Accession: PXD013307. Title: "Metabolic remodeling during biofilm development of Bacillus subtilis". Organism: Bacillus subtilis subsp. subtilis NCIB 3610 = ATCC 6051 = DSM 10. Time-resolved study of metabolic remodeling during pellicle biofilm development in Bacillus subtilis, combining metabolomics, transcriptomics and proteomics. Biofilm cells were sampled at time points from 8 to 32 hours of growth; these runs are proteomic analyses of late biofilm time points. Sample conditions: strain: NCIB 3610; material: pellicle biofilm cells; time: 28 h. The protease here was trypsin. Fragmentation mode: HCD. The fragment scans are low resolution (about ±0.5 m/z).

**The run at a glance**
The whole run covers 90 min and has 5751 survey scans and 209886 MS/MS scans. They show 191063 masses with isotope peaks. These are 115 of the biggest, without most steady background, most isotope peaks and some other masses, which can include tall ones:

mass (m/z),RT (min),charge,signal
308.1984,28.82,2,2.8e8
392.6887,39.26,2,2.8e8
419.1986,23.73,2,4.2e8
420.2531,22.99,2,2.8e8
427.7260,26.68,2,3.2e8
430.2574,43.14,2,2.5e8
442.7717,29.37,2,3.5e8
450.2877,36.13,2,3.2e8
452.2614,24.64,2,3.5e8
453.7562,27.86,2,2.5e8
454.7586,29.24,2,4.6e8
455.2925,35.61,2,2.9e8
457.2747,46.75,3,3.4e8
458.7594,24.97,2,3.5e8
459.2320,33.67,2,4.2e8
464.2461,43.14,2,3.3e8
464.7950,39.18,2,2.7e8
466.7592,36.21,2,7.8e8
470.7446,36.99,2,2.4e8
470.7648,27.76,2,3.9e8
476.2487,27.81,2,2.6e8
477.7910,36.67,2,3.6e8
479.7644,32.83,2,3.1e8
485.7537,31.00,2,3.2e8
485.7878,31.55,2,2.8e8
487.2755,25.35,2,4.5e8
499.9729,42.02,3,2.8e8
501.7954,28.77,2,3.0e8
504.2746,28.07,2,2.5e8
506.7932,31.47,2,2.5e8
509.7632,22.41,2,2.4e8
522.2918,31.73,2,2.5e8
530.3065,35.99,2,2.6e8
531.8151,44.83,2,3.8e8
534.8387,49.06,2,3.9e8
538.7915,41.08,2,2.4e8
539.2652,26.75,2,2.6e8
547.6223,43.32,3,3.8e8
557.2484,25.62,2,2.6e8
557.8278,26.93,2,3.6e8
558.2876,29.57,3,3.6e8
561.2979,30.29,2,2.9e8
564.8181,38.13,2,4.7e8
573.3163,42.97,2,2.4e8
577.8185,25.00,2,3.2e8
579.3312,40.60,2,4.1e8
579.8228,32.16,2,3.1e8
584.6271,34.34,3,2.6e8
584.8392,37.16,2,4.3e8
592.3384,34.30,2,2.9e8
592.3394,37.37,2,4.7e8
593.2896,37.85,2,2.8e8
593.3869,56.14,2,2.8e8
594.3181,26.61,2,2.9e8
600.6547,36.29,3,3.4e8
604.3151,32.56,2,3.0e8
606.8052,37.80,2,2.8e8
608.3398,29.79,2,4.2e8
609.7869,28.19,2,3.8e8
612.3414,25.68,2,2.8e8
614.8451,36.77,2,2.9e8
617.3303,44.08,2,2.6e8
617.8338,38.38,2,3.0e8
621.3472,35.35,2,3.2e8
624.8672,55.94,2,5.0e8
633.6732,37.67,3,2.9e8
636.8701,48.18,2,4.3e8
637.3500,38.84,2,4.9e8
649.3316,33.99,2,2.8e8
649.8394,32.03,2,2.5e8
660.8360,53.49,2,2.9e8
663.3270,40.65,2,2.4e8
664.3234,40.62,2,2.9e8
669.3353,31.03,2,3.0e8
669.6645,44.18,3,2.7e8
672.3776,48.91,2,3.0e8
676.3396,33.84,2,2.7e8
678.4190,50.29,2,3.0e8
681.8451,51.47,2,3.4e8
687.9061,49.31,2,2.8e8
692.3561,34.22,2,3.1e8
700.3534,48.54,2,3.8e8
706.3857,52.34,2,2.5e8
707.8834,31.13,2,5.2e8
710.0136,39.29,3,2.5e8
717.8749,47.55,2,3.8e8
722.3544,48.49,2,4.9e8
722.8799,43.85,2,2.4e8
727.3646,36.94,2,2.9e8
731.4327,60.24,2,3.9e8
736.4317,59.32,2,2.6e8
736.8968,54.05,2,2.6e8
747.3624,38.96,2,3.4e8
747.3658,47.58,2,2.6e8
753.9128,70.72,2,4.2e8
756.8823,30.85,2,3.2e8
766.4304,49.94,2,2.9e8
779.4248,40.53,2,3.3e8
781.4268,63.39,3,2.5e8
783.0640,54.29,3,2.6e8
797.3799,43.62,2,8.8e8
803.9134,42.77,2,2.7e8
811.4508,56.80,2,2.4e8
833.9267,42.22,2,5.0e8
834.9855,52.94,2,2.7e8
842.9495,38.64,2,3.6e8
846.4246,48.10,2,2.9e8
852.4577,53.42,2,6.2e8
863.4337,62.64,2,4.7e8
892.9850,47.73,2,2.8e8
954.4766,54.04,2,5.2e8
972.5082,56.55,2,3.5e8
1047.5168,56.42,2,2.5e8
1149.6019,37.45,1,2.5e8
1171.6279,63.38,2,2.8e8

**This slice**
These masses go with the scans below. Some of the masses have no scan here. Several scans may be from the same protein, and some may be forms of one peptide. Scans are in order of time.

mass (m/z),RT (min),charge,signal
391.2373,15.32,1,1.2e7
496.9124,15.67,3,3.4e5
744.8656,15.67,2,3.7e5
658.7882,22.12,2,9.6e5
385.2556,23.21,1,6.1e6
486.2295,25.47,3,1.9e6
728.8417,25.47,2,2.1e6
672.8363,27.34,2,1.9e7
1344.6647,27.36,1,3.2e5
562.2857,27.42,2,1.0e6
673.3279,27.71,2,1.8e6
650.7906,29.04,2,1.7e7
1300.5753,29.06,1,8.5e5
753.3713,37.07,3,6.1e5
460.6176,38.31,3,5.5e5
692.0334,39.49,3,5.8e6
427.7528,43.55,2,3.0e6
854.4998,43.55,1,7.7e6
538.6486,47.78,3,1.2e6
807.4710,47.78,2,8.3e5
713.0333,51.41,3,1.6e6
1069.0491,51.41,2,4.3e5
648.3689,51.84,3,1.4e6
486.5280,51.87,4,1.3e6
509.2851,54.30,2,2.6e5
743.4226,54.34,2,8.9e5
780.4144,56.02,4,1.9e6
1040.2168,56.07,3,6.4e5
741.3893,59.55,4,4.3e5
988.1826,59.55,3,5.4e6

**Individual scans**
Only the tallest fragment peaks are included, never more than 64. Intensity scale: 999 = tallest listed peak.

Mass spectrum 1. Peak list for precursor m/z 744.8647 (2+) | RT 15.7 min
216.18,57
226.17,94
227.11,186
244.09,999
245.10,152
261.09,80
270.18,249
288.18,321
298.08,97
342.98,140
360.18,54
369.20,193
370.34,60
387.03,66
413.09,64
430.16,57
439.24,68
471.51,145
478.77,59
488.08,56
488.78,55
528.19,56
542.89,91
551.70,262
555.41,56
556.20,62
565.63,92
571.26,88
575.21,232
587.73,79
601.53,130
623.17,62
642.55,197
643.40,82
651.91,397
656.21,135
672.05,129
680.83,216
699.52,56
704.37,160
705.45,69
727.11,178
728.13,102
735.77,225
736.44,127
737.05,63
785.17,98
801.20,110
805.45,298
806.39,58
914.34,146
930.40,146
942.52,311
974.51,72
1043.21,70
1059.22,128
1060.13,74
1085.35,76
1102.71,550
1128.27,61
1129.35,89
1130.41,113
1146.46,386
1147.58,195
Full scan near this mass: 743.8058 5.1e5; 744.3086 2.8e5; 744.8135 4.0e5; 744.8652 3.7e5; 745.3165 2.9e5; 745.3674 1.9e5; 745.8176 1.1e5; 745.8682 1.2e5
Interpreted peaks: 575.21 -> y5; 704.37 -> y6 +E; 805.45 -> y7 +T; 942.52 -> y8 +H; 1102.71 -> y9 +C(cam); 551.70 -> y9^2+; 601.53 -> y10^2+ +V; 651.91 -> y11^2+ +T; 288.18 -> b3 +SVT; 914.34 -> b8; 672.05 -> b12^2+; 542.89 -> y9-H2O^2+; 270.18 -> b3-H2O; 369.20 -> b4-H2O; 735.77 -> prec-H2O^2+; 370.34 -> b4-H2O isotope; 705.45 -> y6 isotope; 806.39 -> y7 isotope
What it could be: {"SVTVC(cam)HTESGQRK": 0.99}

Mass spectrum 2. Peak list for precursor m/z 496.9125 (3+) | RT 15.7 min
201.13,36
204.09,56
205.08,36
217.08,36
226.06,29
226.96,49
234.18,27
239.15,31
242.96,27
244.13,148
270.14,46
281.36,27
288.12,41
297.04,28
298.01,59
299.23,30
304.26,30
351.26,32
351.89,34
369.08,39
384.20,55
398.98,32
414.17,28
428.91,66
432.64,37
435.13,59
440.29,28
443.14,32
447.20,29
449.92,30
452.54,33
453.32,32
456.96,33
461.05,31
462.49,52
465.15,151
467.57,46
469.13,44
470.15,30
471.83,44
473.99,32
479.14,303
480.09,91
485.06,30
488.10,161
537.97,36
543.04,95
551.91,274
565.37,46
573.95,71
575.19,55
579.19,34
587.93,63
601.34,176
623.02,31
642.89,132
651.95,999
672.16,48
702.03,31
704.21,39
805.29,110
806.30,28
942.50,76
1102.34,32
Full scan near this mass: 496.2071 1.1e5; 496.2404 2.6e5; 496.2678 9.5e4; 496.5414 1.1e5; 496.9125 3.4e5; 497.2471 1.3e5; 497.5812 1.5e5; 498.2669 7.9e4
Same neutral mass as scan 1, in a different charge state and at about the same time. Recurring here: that scan's y6, y7, y8, y9, y9^2+, y10^2+ and y11^2+.
Interpreted peaks: 488.10 -> y4; 704.21 -> y6 +ES; 805.29 -> y7 +T; 942.50 -> y8 +H; 471.83 -> y8^2+; 1102.34 -> y9 +C(cam); 551.91 -> y9^2+; 601.34 -> y10^2+ +V; 651.95 -> y11^2+ +T; 642.89 -> y11-H2O^2+; 369.08 -> b4-H2O; 543.04 -> y9-H2O^2+ or y9-NH3^2+; 806.30 -> y7 isotope
What it could be: {"SVTVC(cam)HTESGQRK": 0.99}

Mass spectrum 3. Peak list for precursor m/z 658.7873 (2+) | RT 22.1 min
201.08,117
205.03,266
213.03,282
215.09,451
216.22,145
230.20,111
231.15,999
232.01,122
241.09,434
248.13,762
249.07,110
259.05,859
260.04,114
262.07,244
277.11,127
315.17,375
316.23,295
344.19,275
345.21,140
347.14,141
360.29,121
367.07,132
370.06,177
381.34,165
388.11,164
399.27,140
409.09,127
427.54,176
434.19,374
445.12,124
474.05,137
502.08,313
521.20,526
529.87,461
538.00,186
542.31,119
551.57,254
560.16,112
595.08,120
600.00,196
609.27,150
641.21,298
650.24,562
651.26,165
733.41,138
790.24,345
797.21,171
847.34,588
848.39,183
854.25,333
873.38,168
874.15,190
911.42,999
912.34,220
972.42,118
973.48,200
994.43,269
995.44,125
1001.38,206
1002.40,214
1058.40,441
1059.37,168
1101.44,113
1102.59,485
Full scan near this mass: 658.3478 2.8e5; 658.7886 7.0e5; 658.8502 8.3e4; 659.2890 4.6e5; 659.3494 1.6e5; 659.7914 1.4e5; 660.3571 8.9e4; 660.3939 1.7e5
Interpreted peaks: 248.13 -> y2 +TK; 347.14 -> y3 +V; 434.19 -> y4 +S; 521.20 -> y5 +S; 650.24 -> y6 +E; 797.21 -> y7 +M(ox); 399.27 -> y7^2+; 854.25 -> y8 +G; 911.42 -> y9 +G; 1058.40 -> y10 +F; 529.87 -> y10^2+; 259.05 -> b2 +EE; 241.09 -> b2-H2O; 388.11 -> b3-H2O; 445.12 -> b4-H2O; 502.08 -> b5-H2O; 231.15 -> a2; 651.26 -> y6 isotope; 912.34 -> y9 isotope; 1059.37 -> y10 isotope
What it could be: {"EEFGGM(ox)ESSVTK": 0.99}

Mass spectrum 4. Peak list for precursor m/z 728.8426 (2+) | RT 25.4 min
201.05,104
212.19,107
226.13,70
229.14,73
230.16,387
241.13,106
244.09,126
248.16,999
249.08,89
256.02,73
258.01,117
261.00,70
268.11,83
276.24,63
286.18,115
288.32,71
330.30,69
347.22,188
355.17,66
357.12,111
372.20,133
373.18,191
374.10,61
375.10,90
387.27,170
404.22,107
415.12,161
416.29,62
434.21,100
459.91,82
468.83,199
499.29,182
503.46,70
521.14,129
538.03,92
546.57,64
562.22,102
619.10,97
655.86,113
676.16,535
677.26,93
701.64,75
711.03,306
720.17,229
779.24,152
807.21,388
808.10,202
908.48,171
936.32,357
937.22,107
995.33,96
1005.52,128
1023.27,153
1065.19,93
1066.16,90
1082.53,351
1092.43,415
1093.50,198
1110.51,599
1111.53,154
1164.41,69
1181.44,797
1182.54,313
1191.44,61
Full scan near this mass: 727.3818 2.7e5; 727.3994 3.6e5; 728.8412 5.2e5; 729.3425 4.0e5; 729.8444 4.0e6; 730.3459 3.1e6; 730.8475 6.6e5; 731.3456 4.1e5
Compared with scan 3, this peptide measures about 140.11 Da heavier. Recurring here: scan 3's y2, y3, y4 and y5.
Interpreted peaks: 248.16 -> y2 +TK; 347.22 -> y3 +V; 434.21 -> y4 +S; 521.14 -> y5 +S; 286.18 -> b2 +RE; 415.12 -> b3 +E; 562.22 -> b4 +F; 619.10 -> b5 +G; 676.16 -> b6 +G; 807.21 -> b7 +M; 404.22 -> b7^2+; 936.32 -> b8 +E; 468.83 -> b8^2+; 1023.27 -> b9 +S; 1110.51 -> b10 +S; 655.86 -> b12^2+ +VT; 268.11 -> b2-H2O; 1092.43 -> b10-H2O; 1191.44 -> b11-H2O; 258.01 -> a2; 387.27 -> a3; 677.26 -> b6 isotope; 808.10 -> b7 isotope; 937.22 -> b8 isotope; 1093.50 -> b10-H2O isotope; 1111.53 -> b10 isotope
What it could be: {"REEFGGMESSVTK": 0.99}

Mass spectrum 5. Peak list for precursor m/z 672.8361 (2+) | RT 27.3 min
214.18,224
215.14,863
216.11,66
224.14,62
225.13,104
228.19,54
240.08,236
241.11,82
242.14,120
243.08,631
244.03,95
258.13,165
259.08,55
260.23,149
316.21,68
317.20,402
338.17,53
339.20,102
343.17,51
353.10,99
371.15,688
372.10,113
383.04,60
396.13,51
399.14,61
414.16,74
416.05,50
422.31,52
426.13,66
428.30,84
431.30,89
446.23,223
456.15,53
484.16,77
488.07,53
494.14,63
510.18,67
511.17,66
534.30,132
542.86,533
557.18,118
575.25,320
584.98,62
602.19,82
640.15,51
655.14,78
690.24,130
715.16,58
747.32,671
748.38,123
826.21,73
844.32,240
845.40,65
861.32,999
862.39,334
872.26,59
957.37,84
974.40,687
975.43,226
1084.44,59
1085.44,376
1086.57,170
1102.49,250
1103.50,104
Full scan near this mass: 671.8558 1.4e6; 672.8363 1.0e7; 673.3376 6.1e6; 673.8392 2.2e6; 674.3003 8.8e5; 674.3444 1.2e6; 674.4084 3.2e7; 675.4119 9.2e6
Interpreted peaks: 260.23 -> y2 +IK; 317.20 -> y3 +G; 446.23 -> y4 +E; 575.25 -> y5 +E; 690.24 -> y6 +D; 747.32 -> y7 +G; 861.32 -> y8 +N; 431.30 -> y8^2+; 974.40 -> y9 +L; 1102.49 -> y10 +Q; 243.08 -> b2 +LE; 371.15 -> b3 +Q; 484.16 -> b4 +L; 1085.44 -> b10; 242.14 -> y2-H2O; 428.30 -> y4-H2O; 557.18 -> y5-H2O; 844.32 -> y8-NH3; 957.37 -> y9-NH3; 1084.44 -> y10-H2O; 542.86 -> y10-H2O^2+; 225.13 -> b2-H2O; 353.10 -> b3-H2O; 215.14 -> a2; 343.17 -> a3; 456.15 -> a4; 372.10 -> b3 isotope; 748.38 -> y7 isotope; 845.40 -> y8-NH3 isotope; 862.39 -> y8 isotope; 975.43 -> y9 isotope; 1086.57 -> b10 isotope; 1103.50 -> y10 isotope
What it could be: {"LEQLNGDEEGIK": 0.99}

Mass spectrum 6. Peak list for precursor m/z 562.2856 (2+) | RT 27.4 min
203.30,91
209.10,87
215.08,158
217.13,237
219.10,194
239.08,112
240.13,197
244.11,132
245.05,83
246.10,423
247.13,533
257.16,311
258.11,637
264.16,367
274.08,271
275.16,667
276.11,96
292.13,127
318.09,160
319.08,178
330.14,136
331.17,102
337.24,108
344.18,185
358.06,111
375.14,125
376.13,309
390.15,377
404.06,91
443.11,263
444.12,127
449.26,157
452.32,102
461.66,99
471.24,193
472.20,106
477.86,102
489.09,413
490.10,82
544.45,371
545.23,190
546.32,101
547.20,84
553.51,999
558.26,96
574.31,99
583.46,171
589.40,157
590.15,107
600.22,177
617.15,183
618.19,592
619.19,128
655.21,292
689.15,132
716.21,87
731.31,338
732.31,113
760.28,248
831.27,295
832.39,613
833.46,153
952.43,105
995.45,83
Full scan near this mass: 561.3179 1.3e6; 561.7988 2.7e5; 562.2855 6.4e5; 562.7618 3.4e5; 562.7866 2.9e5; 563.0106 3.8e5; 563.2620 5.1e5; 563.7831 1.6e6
Interpreted peaks: 275.16 -> y2 +QK; 390.15 -> y3 +D; 489.09 -> y4 +V; 618.19 -> y5 +E; 731.31 -> y6 +L; 832.39 -> y7 +T; 995.45 -> y8 +Y; 292.13 -> b2 +QY; 257.16 -> y2-H2O; 258.11 -> y2-NH3; 471.24 -> y4-H2O; 600.22 -> y5-H2O; 274.08 -> b2-H2O; 375.14 -> b3-H2O; 376.13 -> b3-NH3; 617.15 -> b5-H2O; 716.21 -> b6-H2O; 831.27 -> b7-H2O; 264.16 -> a2; 553.51 -> prec-H2O^2+; 490.10 -> y4 isotope; 619.19 -> y5 isotope; 732.31 -> y6 isotope; 833.46 -> y7 isotope
What it could be: {"QYTLEVDQK": 0.99}

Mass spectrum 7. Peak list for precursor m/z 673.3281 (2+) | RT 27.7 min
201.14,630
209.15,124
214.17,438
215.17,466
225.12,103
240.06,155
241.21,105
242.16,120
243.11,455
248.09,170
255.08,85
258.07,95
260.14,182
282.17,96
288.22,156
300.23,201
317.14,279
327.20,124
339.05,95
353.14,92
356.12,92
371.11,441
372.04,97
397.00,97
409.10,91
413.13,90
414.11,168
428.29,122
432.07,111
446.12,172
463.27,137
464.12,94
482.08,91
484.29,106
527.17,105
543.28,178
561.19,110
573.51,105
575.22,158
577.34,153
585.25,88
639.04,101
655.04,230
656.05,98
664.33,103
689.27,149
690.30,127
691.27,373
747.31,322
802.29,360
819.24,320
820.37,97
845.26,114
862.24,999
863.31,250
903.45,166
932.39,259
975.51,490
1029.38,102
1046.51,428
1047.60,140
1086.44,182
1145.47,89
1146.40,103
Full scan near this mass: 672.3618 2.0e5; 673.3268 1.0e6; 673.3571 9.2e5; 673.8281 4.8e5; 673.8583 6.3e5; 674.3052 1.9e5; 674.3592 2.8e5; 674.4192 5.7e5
Compared with scan 5, the neutral mass is about 0.98 Da heavier. Shared peaks include that scan's b3, b4, y2, y3, y4, y5, y6 and y7.
Interpreted peaks: 260.14 -> y2 +IK; 317.14 -> y3 +G; 446.12 -> y4 +E; 575.22 -> y5 +E; 690.30 -> y6 +D; 747.31 -> y7 +G; 862.24 -> y8 +N(deam); 975.51 -> y9 +L; 243.11 -> b2 +LE; 371.11 -> b3 +Q; 484.29 -> b4 +L; 1029.38 -> b9; 1086.44 -> b10 +G; 242.16 -> y2-H2O; 845.26 -> y8-NH3; 225.12 -> b2-H2O; 353.14 -> b3-H2O; 215.17 -> a2; 664.33 -> prec-H2O^2+; 372.04 -> b3 isotope; 863.31 -> y8 isotope
What it could be: {"LEQLN(deam)GDEEGIK": 0.99}

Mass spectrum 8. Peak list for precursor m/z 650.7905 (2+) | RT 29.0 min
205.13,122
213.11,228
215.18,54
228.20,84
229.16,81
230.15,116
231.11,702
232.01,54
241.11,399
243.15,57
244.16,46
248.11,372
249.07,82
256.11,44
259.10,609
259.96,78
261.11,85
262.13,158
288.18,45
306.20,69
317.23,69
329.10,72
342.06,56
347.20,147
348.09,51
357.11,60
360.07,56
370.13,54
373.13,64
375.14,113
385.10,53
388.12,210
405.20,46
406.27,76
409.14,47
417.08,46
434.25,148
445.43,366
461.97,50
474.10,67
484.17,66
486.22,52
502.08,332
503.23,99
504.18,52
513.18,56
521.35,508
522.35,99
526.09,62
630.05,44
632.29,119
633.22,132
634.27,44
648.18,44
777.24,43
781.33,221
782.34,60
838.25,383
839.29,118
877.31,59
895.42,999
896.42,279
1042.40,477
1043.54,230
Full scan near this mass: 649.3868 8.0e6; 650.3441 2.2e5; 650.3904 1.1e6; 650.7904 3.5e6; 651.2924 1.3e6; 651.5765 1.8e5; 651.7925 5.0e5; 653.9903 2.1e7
Compared with scan 3, the neutral mass is about 15.99 Da lighter. The peaks in common include that scan's b2, y2, y3, y4 and y5. Moved by the same mass: that scan's y7 to 781.33, y8 to 838.25, y9 to 895.42, y10 to 1042.40.
Interpreted peaks: 248.11 -> y2 +TK; 347.20 -> y3 +V; 434.25 -> y4 +S; 521.35 -> y5 +S; 781.33 -> y7 +ME; 838.25 -> y8 +G; 895.42 -> y9 +G; 1042.40 -> y10 +F; 259.10 -> b2 +EE; 406.27 -> b3 +F; 230.15 -> y2-H2O; 329.10 -> y3-H2O; 632.29 -> y6-H2O; 877.31 -> y9-H2O; 241.11 -> b2-H2O; 388.12 -> b3-H2O; 502.08 -> b5-H2O; 633.22 -> b6-H2O; 231.11 -> a2; 522.35 -> y5 isotope; 634.27 -> b6-H2O isotope; 782.34 -> y7 isotope; 839.29 -> y8 isotope; 896.42 -> y9 isotope; 1043.54 -> y10 isotope
What it could be: {"EEFGGMESSVTK": 0.99}

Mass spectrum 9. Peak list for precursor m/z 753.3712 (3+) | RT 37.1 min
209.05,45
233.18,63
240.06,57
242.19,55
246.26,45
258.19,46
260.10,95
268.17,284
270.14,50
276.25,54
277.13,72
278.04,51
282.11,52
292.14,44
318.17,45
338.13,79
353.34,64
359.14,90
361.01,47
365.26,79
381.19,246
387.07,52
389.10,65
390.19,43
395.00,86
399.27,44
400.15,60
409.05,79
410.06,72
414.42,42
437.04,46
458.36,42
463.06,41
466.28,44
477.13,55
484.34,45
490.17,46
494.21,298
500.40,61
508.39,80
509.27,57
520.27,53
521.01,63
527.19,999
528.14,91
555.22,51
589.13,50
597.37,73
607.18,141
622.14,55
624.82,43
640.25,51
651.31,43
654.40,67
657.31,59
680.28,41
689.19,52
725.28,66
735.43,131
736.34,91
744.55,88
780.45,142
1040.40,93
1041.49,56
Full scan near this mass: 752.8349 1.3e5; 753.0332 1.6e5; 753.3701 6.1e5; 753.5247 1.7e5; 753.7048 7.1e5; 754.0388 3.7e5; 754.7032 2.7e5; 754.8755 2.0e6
Interpreted peaks: -
What it could be: no confident match

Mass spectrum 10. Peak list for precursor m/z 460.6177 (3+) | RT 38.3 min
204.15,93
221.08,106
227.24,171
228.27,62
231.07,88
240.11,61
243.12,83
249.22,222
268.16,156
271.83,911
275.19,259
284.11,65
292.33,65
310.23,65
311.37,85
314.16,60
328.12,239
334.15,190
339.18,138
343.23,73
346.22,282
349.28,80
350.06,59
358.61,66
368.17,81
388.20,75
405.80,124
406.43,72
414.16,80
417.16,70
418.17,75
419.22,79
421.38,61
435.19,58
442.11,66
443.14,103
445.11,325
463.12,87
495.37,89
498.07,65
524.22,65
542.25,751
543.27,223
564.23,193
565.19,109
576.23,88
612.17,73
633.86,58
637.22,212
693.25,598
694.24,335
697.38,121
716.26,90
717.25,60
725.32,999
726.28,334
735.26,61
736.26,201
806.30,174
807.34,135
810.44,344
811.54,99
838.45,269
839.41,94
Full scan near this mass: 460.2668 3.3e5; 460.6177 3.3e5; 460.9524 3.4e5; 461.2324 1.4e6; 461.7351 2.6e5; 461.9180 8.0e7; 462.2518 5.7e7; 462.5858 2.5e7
Interpreted peaks: 204.15 -> y2 +GK; 275.19 -> y3 +A; 388.20 -> y4 +I; 445.11 -> y5 +G; 542.25 -> y6 +P; 271.83 -> y6^2+; 328.12 -> y7^2+ +I; 633.86 -> y13^2+; 227.24 -> b2 +II; 498.07 -> b4 +RD; 725.32 -> b7 +IGG; 838.45 -> b8 +I; 524.22 -> y6-H2O; 543.27 -> y6 isotope; 726.28 -> b7 isotope; 839.41 -> b8 isotope
What it could be: {"IIRDIGGIPGIAGK": 0.99}

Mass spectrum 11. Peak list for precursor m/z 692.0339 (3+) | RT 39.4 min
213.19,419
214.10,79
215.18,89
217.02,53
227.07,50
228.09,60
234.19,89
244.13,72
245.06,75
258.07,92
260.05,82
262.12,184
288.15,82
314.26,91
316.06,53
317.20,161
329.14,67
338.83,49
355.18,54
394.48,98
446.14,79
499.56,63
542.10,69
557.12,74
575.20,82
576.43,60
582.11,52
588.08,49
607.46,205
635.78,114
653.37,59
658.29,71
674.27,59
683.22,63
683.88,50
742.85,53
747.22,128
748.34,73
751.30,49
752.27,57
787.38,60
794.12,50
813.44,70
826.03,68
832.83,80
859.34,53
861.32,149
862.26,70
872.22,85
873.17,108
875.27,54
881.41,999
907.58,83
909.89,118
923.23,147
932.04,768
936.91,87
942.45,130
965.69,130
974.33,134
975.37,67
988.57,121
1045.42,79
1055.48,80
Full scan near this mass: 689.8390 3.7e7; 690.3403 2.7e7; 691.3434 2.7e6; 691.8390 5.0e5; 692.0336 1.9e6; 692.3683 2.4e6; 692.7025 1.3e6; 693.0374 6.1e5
Against scan 5, this peptide measures about 729.42 Da heavier. Recurring here: scan 5's y2, y3, y4, y5, y7, y8 and y9.
Interpreted peaks: 260.05 -> y2 +IK; 317.20 -> y3 +G; 446.14 -> y4 +E; 575.20 -> y5 +E; 747.22 -> y7 +GD; 861.32 -> y8 +N; 974.33 -> y9 +L; 881.41 -> y15^2+; 213.19 -> b2 +VL; 314.26 -> b3 +T; 607.46 -> b10^2+ or y11-H2O^2+; 748.34 -> y7 isotope; 862.26 -> y8 isotope; 975.37 -> y9 isotope
What it could be: {"VLTPYRLEQLNGDEEGIK": 0.99}

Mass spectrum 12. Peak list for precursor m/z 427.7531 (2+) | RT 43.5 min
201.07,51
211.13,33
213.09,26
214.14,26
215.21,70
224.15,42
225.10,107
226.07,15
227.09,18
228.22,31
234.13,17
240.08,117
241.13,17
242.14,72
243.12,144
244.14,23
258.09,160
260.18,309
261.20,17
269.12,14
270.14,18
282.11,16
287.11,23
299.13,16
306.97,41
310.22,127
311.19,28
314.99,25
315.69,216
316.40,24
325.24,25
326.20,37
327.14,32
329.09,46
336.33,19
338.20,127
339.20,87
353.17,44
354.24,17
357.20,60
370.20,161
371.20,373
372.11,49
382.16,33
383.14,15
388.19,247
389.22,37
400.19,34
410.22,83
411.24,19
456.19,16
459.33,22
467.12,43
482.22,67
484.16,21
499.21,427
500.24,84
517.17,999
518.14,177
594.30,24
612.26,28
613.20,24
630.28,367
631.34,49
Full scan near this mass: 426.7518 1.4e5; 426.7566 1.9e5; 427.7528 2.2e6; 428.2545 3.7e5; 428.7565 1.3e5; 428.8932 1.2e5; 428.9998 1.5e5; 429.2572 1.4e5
Interpreted peaks: 260.18 -> y2 +LK; 388.19 -> y3 +Q; 517.17 -> y4 +E; 630.28 -> y5 +I; 315.69 -> y5^2+; 225.10 -> b2 +(pyro)-QL; 338.20 -> b3 +I; 467.12 -> b4 +E; 242.14 -> y2-H2O; 243.12 -> y2-NH3; 370.20 -> y3-H2O; 371.20 -> y3-NH3; 310.22 -> a3; 372.11 -> y3-NH3 isotope; 389.22 -> y3 isotope; 518.14 -> y4 isotope; 631.34 -> y5 isotope
What it could be: {"(pyro)-QLIEQLK": 0.99}

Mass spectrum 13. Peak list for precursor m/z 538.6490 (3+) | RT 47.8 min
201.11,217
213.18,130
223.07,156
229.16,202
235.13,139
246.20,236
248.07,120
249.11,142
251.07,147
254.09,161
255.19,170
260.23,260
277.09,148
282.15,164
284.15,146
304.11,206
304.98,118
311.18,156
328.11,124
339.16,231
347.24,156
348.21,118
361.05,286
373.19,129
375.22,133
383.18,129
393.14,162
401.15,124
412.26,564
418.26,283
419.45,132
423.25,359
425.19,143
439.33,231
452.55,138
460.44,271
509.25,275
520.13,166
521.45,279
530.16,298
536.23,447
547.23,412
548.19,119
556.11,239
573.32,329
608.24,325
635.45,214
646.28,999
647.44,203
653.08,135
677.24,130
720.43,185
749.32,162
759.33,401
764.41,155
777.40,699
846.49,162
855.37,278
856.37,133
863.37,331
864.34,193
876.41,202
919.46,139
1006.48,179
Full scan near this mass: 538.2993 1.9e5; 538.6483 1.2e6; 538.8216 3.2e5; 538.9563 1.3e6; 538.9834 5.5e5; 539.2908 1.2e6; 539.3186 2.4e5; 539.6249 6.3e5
Interpreted peaks: 347.24 -> y3 +TVK; 418.26 -> y4 +A; 547.23 -> y5 +E; 646.28 -> y6 +V; 759.33 -> y7 +I; 919.46 -> y8 +C(cam); 460.44 -> y8^2+; 1006.48 -> y9 +S; 412.26 -> b4; 509.25 -> b5 +P; 255.19 -> b5^2+; 608.24 -> b6 +V; 855.37 -> b8 +SC(cam); 401.15 -> y4-NH3; 530.16 -> y5-NH3; 339.16 -> b7-H2O^2+; 246.20 -> y2 or b5-H2O^2+; 548.19 -> y5 isotope; 647.44 -> y6 isotope; 856.37 -> b8 isotope
What it could be: {"KLGLPVSC(cam)IVEATVK": 0.99}

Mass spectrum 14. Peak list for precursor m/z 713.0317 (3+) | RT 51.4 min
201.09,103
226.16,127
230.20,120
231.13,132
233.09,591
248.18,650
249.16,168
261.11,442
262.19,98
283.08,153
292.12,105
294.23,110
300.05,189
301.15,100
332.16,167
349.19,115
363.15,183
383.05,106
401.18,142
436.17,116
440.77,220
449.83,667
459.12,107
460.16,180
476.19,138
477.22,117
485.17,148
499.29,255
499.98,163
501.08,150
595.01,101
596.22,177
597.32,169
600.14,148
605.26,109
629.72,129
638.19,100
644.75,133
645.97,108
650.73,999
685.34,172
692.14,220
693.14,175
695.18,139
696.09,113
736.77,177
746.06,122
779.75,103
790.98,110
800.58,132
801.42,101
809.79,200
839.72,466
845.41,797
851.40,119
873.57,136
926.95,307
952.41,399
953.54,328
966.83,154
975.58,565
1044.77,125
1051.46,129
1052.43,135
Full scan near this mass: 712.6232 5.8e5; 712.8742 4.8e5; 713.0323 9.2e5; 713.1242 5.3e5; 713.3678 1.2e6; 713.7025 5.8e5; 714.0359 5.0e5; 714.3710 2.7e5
Interpreted peaks: 248.18 -> y2 +TK; 363.15 -> y3 +D; 476.19 -> y4 +I; 605.26 -> y5 +E; 692.14 -> y6 +S; 839.72 -> y7 +F; 952.41 -> y8 +I; 1051.46 -> y9 +V; 595.01 -> y10^2+ +H; 695.18 -> y12^2+ +VT; 845.41 -> y15^2+ +AQT; 926.95 -> y16^2+ +Y; 650.73 -> y17^3+ +P; 231.13 -> y2-NH3
What it could be: {"TSPYAQTVTHVIFSEIDTK": 0.99}

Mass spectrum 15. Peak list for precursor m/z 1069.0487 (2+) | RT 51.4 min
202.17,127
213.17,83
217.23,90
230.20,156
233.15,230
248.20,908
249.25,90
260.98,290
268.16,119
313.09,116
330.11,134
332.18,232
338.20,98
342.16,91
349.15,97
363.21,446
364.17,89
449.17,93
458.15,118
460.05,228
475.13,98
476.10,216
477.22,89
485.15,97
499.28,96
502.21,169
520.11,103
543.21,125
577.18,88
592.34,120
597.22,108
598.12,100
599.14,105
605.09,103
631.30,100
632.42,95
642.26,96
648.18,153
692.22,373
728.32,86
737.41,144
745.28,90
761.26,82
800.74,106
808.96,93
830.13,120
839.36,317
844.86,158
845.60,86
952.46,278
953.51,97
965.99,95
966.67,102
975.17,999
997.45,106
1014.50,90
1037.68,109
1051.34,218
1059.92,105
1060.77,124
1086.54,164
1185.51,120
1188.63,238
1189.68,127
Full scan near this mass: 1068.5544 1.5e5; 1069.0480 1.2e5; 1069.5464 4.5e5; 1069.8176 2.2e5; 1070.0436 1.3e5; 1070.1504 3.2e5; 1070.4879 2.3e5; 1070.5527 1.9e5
Same neutral mass as scan 14, in a different charge state and at about the same time. The peaks in common include scan 14's y2, y3, y4, y5, y6, y7, y8 and y9.
Interpreted peaks: 248.20 -> y2 +TK; 363.21 -> y3 +D; 476.10 -> y4 +I; 605.09 -> y5 +E; 692.22 -> y6 +S; 839.36 -> y7 +F; 952.46 -> y8 +I; 1051.34 -> y9 +V; 1188.63 -> y10 +H; 844.86 -> y15^2+; 975.17 -> y17^2+ +PY; 449.17 -> b4; 520.11 -> b5 +A; 648.18 -> b6 +Q; 1086.54 -> b10; 1185.51 -> b11 +V; 268.16 -> b3-H2O; 502.21 -> b5-H2O; 631.30 -> b6-NH3; 1059.92 -> prec-H2O^2+; 364.17 -> y3 isotope; 477.22 -> y4 isotope; 953.51 -> y8 isotope; 1189.68 -> y10 isotope
What it could be: {"TSPYAQTVTHVIFSEIDTK": 0.99}

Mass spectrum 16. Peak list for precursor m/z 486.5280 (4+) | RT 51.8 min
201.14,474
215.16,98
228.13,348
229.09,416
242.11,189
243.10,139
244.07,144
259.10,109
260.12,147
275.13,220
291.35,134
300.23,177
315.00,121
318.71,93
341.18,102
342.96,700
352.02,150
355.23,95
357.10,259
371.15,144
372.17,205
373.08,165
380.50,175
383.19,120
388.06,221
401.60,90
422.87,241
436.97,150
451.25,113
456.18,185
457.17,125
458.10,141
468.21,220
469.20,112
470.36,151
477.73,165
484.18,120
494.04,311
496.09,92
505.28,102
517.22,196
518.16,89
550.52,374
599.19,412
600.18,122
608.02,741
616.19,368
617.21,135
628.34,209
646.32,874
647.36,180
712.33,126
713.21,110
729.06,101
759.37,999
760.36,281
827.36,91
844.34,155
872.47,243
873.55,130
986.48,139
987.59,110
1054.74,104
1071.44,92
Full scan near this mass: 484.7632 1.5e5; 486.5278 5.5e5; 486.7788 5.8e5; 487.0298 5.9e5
Interpreted peaks: 275.13 -> y2 +KK; 517.22 -> y4 +EL; 259.10 -> y4^2+; 646.32 -> y5 +E; 759.37 -> y6 +I; 872.47 -> y7 +I; 986.48 -> y8 +N; 494.04 -> y8^2+; 550.52 -> y9^2+ +L; 608.02 -> y10^2+ +D; 260.12 -> b2 +MK; 616.19 -> b5 +LDQ; 844.34 -> b7 +ID; 422.87 -> b7^2+; 1071.44 -> b9 +LN; 371.15 -> y3-NH3; 628.34 -> y5-H2O; 712.33 -> b6-NH3; 827.36 -> b7-NH3; 518.16 -> y4 isotope; 617.21 -> b5 isotope; 647.36 -> y5 isotope; 760.36 -> y6 isotope; 873.55 -> y7 isotope; 987.59 -> y8 isotope
What it could be: {"MKLDQIDLNIIEELKK": 0.99}

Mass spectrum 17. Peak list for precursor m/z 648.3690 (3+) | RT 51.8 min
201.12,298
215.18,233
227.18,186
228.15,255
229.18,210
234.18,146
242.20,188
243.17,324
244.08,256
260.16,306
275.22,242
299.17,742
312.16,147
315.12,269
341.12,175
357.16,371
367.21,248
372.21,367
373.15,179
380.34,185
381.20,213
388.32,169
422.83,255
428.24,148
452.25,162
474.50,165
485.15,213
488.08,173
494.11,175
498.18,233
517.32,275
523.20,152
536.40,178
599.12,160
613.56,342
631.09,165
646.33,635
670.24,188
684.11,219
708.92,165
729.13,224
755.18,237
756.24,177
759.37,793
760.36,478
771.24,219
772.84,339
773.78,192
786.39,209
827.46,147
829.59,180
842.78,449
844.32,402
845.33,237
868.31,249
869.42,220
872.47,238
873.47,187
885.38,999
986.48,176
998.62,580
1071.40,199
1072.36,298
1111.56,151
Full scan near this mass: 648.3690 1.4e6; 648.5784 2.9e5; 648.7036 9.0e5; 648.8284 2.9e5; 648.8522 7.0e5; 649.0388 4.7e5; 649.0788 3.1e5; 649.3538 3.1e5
Same neutral mass as scan 16, at another charge and at about the same time. The peaks in common include that scan's b9, y2, y4, y5, y6, y7, y8 and y8^2+.
Interpreted peaks: 275.22 -> y2 +KK; 388.32 -> y3 +L; 517.32 -> y4 +E; 646.33 -> y5 +E; 759.37 -> y6 +I; 380.34 -> y6^2+; 872.47 -> y7 +I; 986.48 -> y8 +N; 494.11 -> y8^2+; 786.39 -> y13^2+; 842.78 -> y14^2+ +L; 260.16 -> b2 +MK; 488.08 -> b4 +LD; 844.32 -> b7 +QID; 422.83 -> b7^2+; 1071.40 -> b9 +LN; 536.40 -> b9^2+; 243.17 -> b2-NH3; 760.36 -> y6 isotope; 845.33 -> b7 isotope
What it could be: {"MKLDQIDLNIIEELKK": 0.99}

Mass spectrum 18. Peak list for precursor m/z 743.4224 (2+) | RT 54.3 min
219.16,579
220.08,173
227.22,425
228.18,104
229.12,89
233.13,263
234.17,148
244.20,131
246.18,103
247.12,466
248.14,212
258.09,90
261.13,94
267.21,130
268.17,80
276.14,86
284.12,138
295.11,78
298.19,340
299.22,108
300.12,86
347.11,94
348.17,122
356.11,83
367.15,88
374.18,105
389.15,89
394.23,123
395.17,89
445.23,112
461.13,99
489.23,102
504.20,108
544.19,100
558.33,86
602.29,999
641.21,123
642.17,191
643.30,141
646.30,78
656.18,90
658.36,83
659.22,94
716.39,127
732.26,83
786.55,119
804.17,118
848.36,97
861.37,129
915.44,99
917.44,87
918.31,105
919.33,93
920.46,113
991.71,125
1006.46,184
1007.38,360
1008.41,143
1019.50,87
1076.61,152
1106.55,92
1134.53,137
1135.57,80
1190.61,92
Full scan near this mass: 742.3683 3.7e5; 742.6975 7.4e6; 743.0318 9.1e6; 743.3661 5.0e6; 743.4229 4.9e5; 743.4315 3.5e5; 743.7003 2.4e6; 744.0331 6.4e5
Compared with scan 13, the neutral mass is about 128.09 Da lighter. The peaks in common include that scan's y3, y6 and y9. Shifted by that mass: that scan's b4 to 284.12 (b3 here).
Interpreted peaks: 246.18 -> y2 +VK; 347.11 -> y3 +T; 646.30 -> y6 +VEA; 1006.46 -> y9 +SC(cam)I; 602.29 -> y11^2+ +PV; 658.36 -> y12^2+ +L; 284.12 -> b3 +LGL
What it could be: {"LGLPVSC(cam)IVEATVK": 0.98}

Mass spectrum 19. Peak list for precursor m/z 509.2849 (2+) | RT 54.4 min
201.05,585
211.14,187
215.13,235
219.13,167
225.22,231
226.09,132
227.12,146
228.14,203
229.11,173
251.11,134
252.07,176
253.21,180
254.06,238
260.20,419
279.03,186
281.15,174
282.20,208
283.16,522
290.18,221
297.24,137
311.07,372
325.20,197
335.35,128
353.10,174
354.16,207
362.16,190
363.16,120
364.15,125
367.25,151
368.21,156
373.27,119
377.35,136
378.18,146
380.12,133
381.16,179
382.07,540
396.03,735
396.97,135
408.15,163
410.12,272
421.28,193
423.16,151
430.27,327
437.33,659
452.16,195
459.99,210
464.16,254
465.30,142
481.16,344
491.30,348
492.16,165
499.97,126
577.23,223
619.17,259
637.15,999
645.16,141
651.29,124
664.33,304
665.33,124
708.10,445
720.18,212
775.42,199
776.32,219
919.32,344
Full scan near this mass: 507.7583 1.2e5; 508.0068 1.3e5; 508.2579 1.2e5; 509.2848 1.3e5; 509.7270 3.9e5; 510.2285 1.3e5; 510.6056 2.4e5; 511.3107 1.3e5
Interpreted peaks: 260.20 -> y2 +IK; 373.27 -> y3 +I; 430.27 -> y4 +G; 577.23 -> y5 +F; 664.33 -> y6 +S; 225.22 -> b2 +(pyro)-QL; 354.16 -> b3 +E; 645.16 -> b6 +SFG; 775.42 -> y7-H2O; 423.16 -> b4-H2O; 665.33 -> y6 isotope
What it could be: {"(pyro)-QLESFGIIK": 0.90}

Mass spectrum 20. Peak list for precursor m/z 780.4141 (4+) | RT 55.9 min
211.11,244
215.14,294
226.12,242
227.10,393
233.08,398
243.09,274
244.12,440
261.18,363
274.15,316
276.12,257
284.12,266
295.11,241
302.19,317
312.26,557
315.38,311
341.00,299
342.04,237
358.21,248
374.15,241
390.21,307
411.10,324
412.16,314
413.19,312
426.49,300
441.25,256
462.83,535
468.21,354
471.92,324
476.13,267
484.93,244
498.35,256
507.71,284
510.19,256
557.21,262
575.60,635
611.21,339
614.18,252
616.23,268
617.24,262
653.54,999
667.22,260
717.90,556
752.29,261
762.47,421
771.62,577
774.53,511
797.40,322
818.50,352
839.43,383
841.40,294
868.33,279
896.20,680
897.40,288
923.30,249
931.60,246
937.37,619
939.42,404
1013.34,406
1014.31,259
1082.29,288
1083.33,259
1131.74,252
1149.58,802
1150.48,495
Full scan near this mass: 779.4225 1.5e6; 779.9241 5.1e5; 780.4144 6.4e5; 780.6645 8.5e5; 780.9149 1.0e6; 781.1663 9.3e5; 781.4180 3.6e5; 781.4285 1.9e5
Interpreted peaks: 312.26 -> y2 +HR; 411.10 -> y3 +V; 510.19 -> y4 +V; 611.21 -> y5 +T; 797.40 -> y7 +SV; 868.33 -> y8 +A; 939.42 -> y9 +A; 1149.58 -> y11 +PI; 468.21 -> b4; 841.40 -> b9; 471.92 -> b10^2+ +T; 1013.34 -> b11 +A; 557.21 -> b12^2+ +V; 614.18 -> b13^2+ +D; 295.11 -> y2-NH3; 1014.31 -> b11 isotope; 1150.48 -> y11 isotope
What it could be: {"RVVISGGGDTAVDWANELEPIAASVTVVHR": 0.99}

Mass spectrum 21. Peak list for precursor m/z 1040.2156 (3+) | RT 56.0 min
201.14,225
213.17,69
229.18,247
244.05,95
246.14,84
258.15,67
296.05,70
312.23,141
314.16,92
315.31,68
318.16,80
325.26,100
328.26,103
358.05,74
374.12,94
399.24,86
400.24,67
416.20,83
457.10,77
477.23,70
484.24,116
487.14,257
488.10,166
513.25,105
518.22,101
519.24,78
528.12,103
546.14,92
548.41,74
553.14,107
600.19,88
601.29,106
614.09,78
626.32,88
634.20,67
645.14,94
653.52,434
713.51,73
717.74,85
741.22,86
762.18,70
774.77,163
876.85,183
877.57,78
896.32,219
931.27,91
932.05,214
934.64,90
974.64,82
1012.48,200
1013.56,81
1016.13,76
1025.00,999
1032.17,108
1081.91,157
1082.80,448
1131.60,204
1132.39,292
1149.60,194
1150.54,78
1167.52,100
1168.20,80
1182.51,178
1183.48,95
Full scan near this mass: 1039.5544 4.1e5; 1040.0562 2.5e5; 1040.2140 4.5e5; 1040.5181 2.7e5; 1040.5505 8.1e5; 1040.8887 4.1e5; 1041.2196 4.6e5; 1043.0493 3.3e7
Interpreted peaks: 477.23 -> y8^2+; 548.41 -> y10^2+ +AA; 653.52 -> y12^2+ +PI; 896.32 -> y16^2+; 1025.00 -> y18^2+ +WA; 1131.60 -> y20^2+ +VD; 312.23 -> b3 +VVI; 399.24 -> b4 +S; 513.25 -> b6 +GG; 1012.48 -> b20^2+; 314.16 -> y2-NH3; 1167.52 -> y21^2+ or b24-H2O^2+
What it could be: {"VVISGGGDTAVDWANELEPIAASVTVVHRR": 0.90}

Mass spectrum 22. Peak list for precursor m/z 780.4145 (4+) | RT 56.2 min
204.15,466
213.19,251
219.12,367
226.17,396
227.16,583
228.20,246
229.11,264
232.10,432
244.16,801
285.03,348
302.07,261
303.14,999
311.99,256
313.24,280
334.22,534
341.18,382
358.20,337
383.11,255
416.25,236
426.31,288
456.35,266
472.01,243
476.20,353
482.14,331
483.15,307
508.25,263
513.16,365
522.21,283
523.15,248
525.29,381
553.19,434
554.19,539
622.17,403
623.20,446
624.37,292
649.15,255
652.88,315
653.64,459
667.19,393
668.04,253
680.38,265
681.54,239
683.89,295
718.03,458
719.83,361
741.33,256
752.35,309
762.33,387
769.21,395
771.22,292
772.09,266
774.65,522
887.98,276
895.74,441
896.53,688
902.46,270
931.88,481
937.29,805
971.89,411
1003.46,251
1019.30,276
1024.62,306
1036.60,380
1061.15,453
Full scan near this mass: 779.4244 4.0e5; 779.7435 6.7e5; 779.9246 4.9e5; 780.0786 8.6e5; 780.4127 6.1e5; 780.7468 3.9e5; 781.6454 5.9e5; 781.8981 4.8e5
Interpreted peaks: 1024.62 -> y9; 931.88 -> y17^2+; 456.35 -> b5; 513.16 -> b6 +G; 313.24 -> y2-H2O; 1003.46 -> b20-H2O^2+
What it could be: {"VVISGGGDTAVDWANELEPIAASVTVVHRR": 0.90}

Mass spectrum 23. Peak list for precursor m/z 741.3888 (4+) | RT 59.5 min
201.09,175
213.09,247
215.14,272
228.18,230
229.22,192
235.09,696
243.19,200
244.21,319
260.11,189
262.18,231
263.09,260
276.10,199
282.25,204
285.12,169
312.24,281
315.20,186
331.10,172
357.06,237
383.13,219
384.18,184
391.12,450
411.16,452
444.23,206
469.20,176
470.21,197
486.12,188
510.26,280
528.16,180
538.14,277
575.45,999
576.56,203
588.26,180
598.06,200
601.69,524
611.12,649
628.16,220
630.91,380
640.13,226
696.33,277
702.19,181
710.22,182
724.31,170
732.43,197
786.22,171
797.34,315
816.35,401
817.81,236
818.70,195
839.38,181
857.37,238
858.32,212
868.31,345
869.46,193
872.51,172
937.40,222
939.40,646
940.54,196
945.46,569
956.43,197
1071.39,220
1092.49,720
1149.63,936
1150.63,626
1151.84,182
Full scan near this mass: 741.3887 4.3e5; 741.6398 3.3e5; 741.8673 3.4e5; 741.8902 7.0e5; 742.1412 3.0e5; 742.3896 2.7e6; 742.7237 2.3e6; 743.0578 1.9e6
Relative to scan 20, this peptide measures about 156.10 Da lighter. Recurring here: scan 20's y3, y4, y5, y7, y8, y9 and y11. Shifted by that mass: scan 20's b11 to 857.37 (b10 here).
Interpreted peaks: 411.16 -> y3 +VHR; 510.26 -> y4 +V; 611.12 -> y5 +T; 710.22 -> y6 +V; 797.34 -> y7 +S; 868.31 -> y8 +A; 939.40 -> y9 +A; 1149.63 -> y11 +PI; 575.45 -> y11^2+; 696.33 -> y13^2+ +LE; 857.37 -> b10; 956.43 -> b11 +V; 1071.39 -> b12 +D; 839.38 -> b10-H2O; 312.24 -> b3 or y2; 786.22 -> b9 or b16^2+; 869.46 -> y8 isotope; 940.54 -> y9 isotope; 1150.63 -> y11 isotope
What it could be: {"VVISGGGDTAVDWANELEPIAASVTVVHR": 0.99}

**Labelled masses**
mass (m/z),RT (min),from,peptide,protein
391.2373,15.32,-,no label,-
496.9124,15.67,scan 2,SVTVC(cam)HTESGQRK,ycgT
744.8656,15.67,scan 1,SVTVC(cam)HTESGQRK,ycgT
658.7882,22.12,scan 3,EEFGGM(ox)ESSVTK,ycgT
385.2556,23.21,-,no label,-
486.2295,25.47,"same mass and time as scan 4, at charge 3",REEFGGMESSVTK,ycgT
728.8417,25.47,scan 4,REEFGGMESSVTK,ycgT
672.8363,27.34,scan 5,LEQLNGDEEGIK,ycgT
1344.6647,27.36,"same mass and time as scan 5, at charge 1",LEQLNGDEEGIK,ycgT
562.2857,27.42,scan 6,QYTLEVDQK,lrpC
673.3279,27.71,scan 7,LEQLN(deam)GDEEGIK,ycgT
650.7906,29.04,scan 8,EEFGGMESSVTK,ycgT
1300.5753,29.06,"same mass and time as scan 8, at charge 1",EEFGGMESSVTK,ycgT
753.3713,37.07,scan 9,no label,-
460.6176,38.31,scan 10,IIRDIGGIPGIAGK,ycgT
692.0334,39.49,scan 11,VLTPYRLEQLNGDEEGIK,ycgT
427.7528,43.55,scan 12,(pyro)-QLIEQLK,ycgT
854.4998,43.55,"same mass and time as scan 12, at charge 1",(pyro)-QLIEQLK,ycgT
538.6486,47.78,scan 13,KLGLPVSC(cam)IVEATVK,lrpC
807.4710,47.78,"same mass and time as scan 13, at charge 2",KLGLPVSC(cam)IVEATVK,lrpC
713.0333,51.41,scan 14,TSPYAQTVTHVIFSEIDTK,lrpC
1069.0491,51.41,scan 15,TSPYAQTVTHVIFSEIDTK,lrpC
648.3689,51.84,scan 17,MKLDQIDLNIIEELKK,lrpC
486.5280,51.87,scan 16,MKLDQIDLNIIEELKK,lrpC
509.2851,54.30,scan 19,(pyro)-QLESFGIIK,lrpC
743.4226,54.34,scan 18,LGLPVSC(cam)IVEATVK,lrpC
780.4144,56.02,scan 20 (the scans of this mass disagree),RVVISGGGDTAVDWANELEPIAASVTVVHR,ycgT
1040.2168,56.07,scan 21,VVISGGGDTAVDWANELEPIAASVTVVHRR,ycgT
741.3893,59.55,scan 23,VVISGGGDTAVDWANELEPIAASVTVVHR,ycgT
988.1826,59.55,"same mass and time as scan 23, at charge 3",VVISGGGDTAVDWANELEPIAASVTVVHR,ycgT

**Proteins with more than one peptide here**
- Scans 1, 2, 3, 4, 5, 7, 8, 10, 11, 12, 20, 21, 22 and 23: 10 peptides of Ferredoxin--NADP reductase 1 (ycgT, O31475). These scans cover residues 54-74, 157-199 and 207-237 of its 336 residues.
- Scans 6, 13, 14, 15, 16, 17, 18 and 19: 6 peptides of HTH-type transcriptional regulator LrpC (lrpC, P96582). These scans cover residues 1-16, 42-74 and 122-140 of its 144 residues.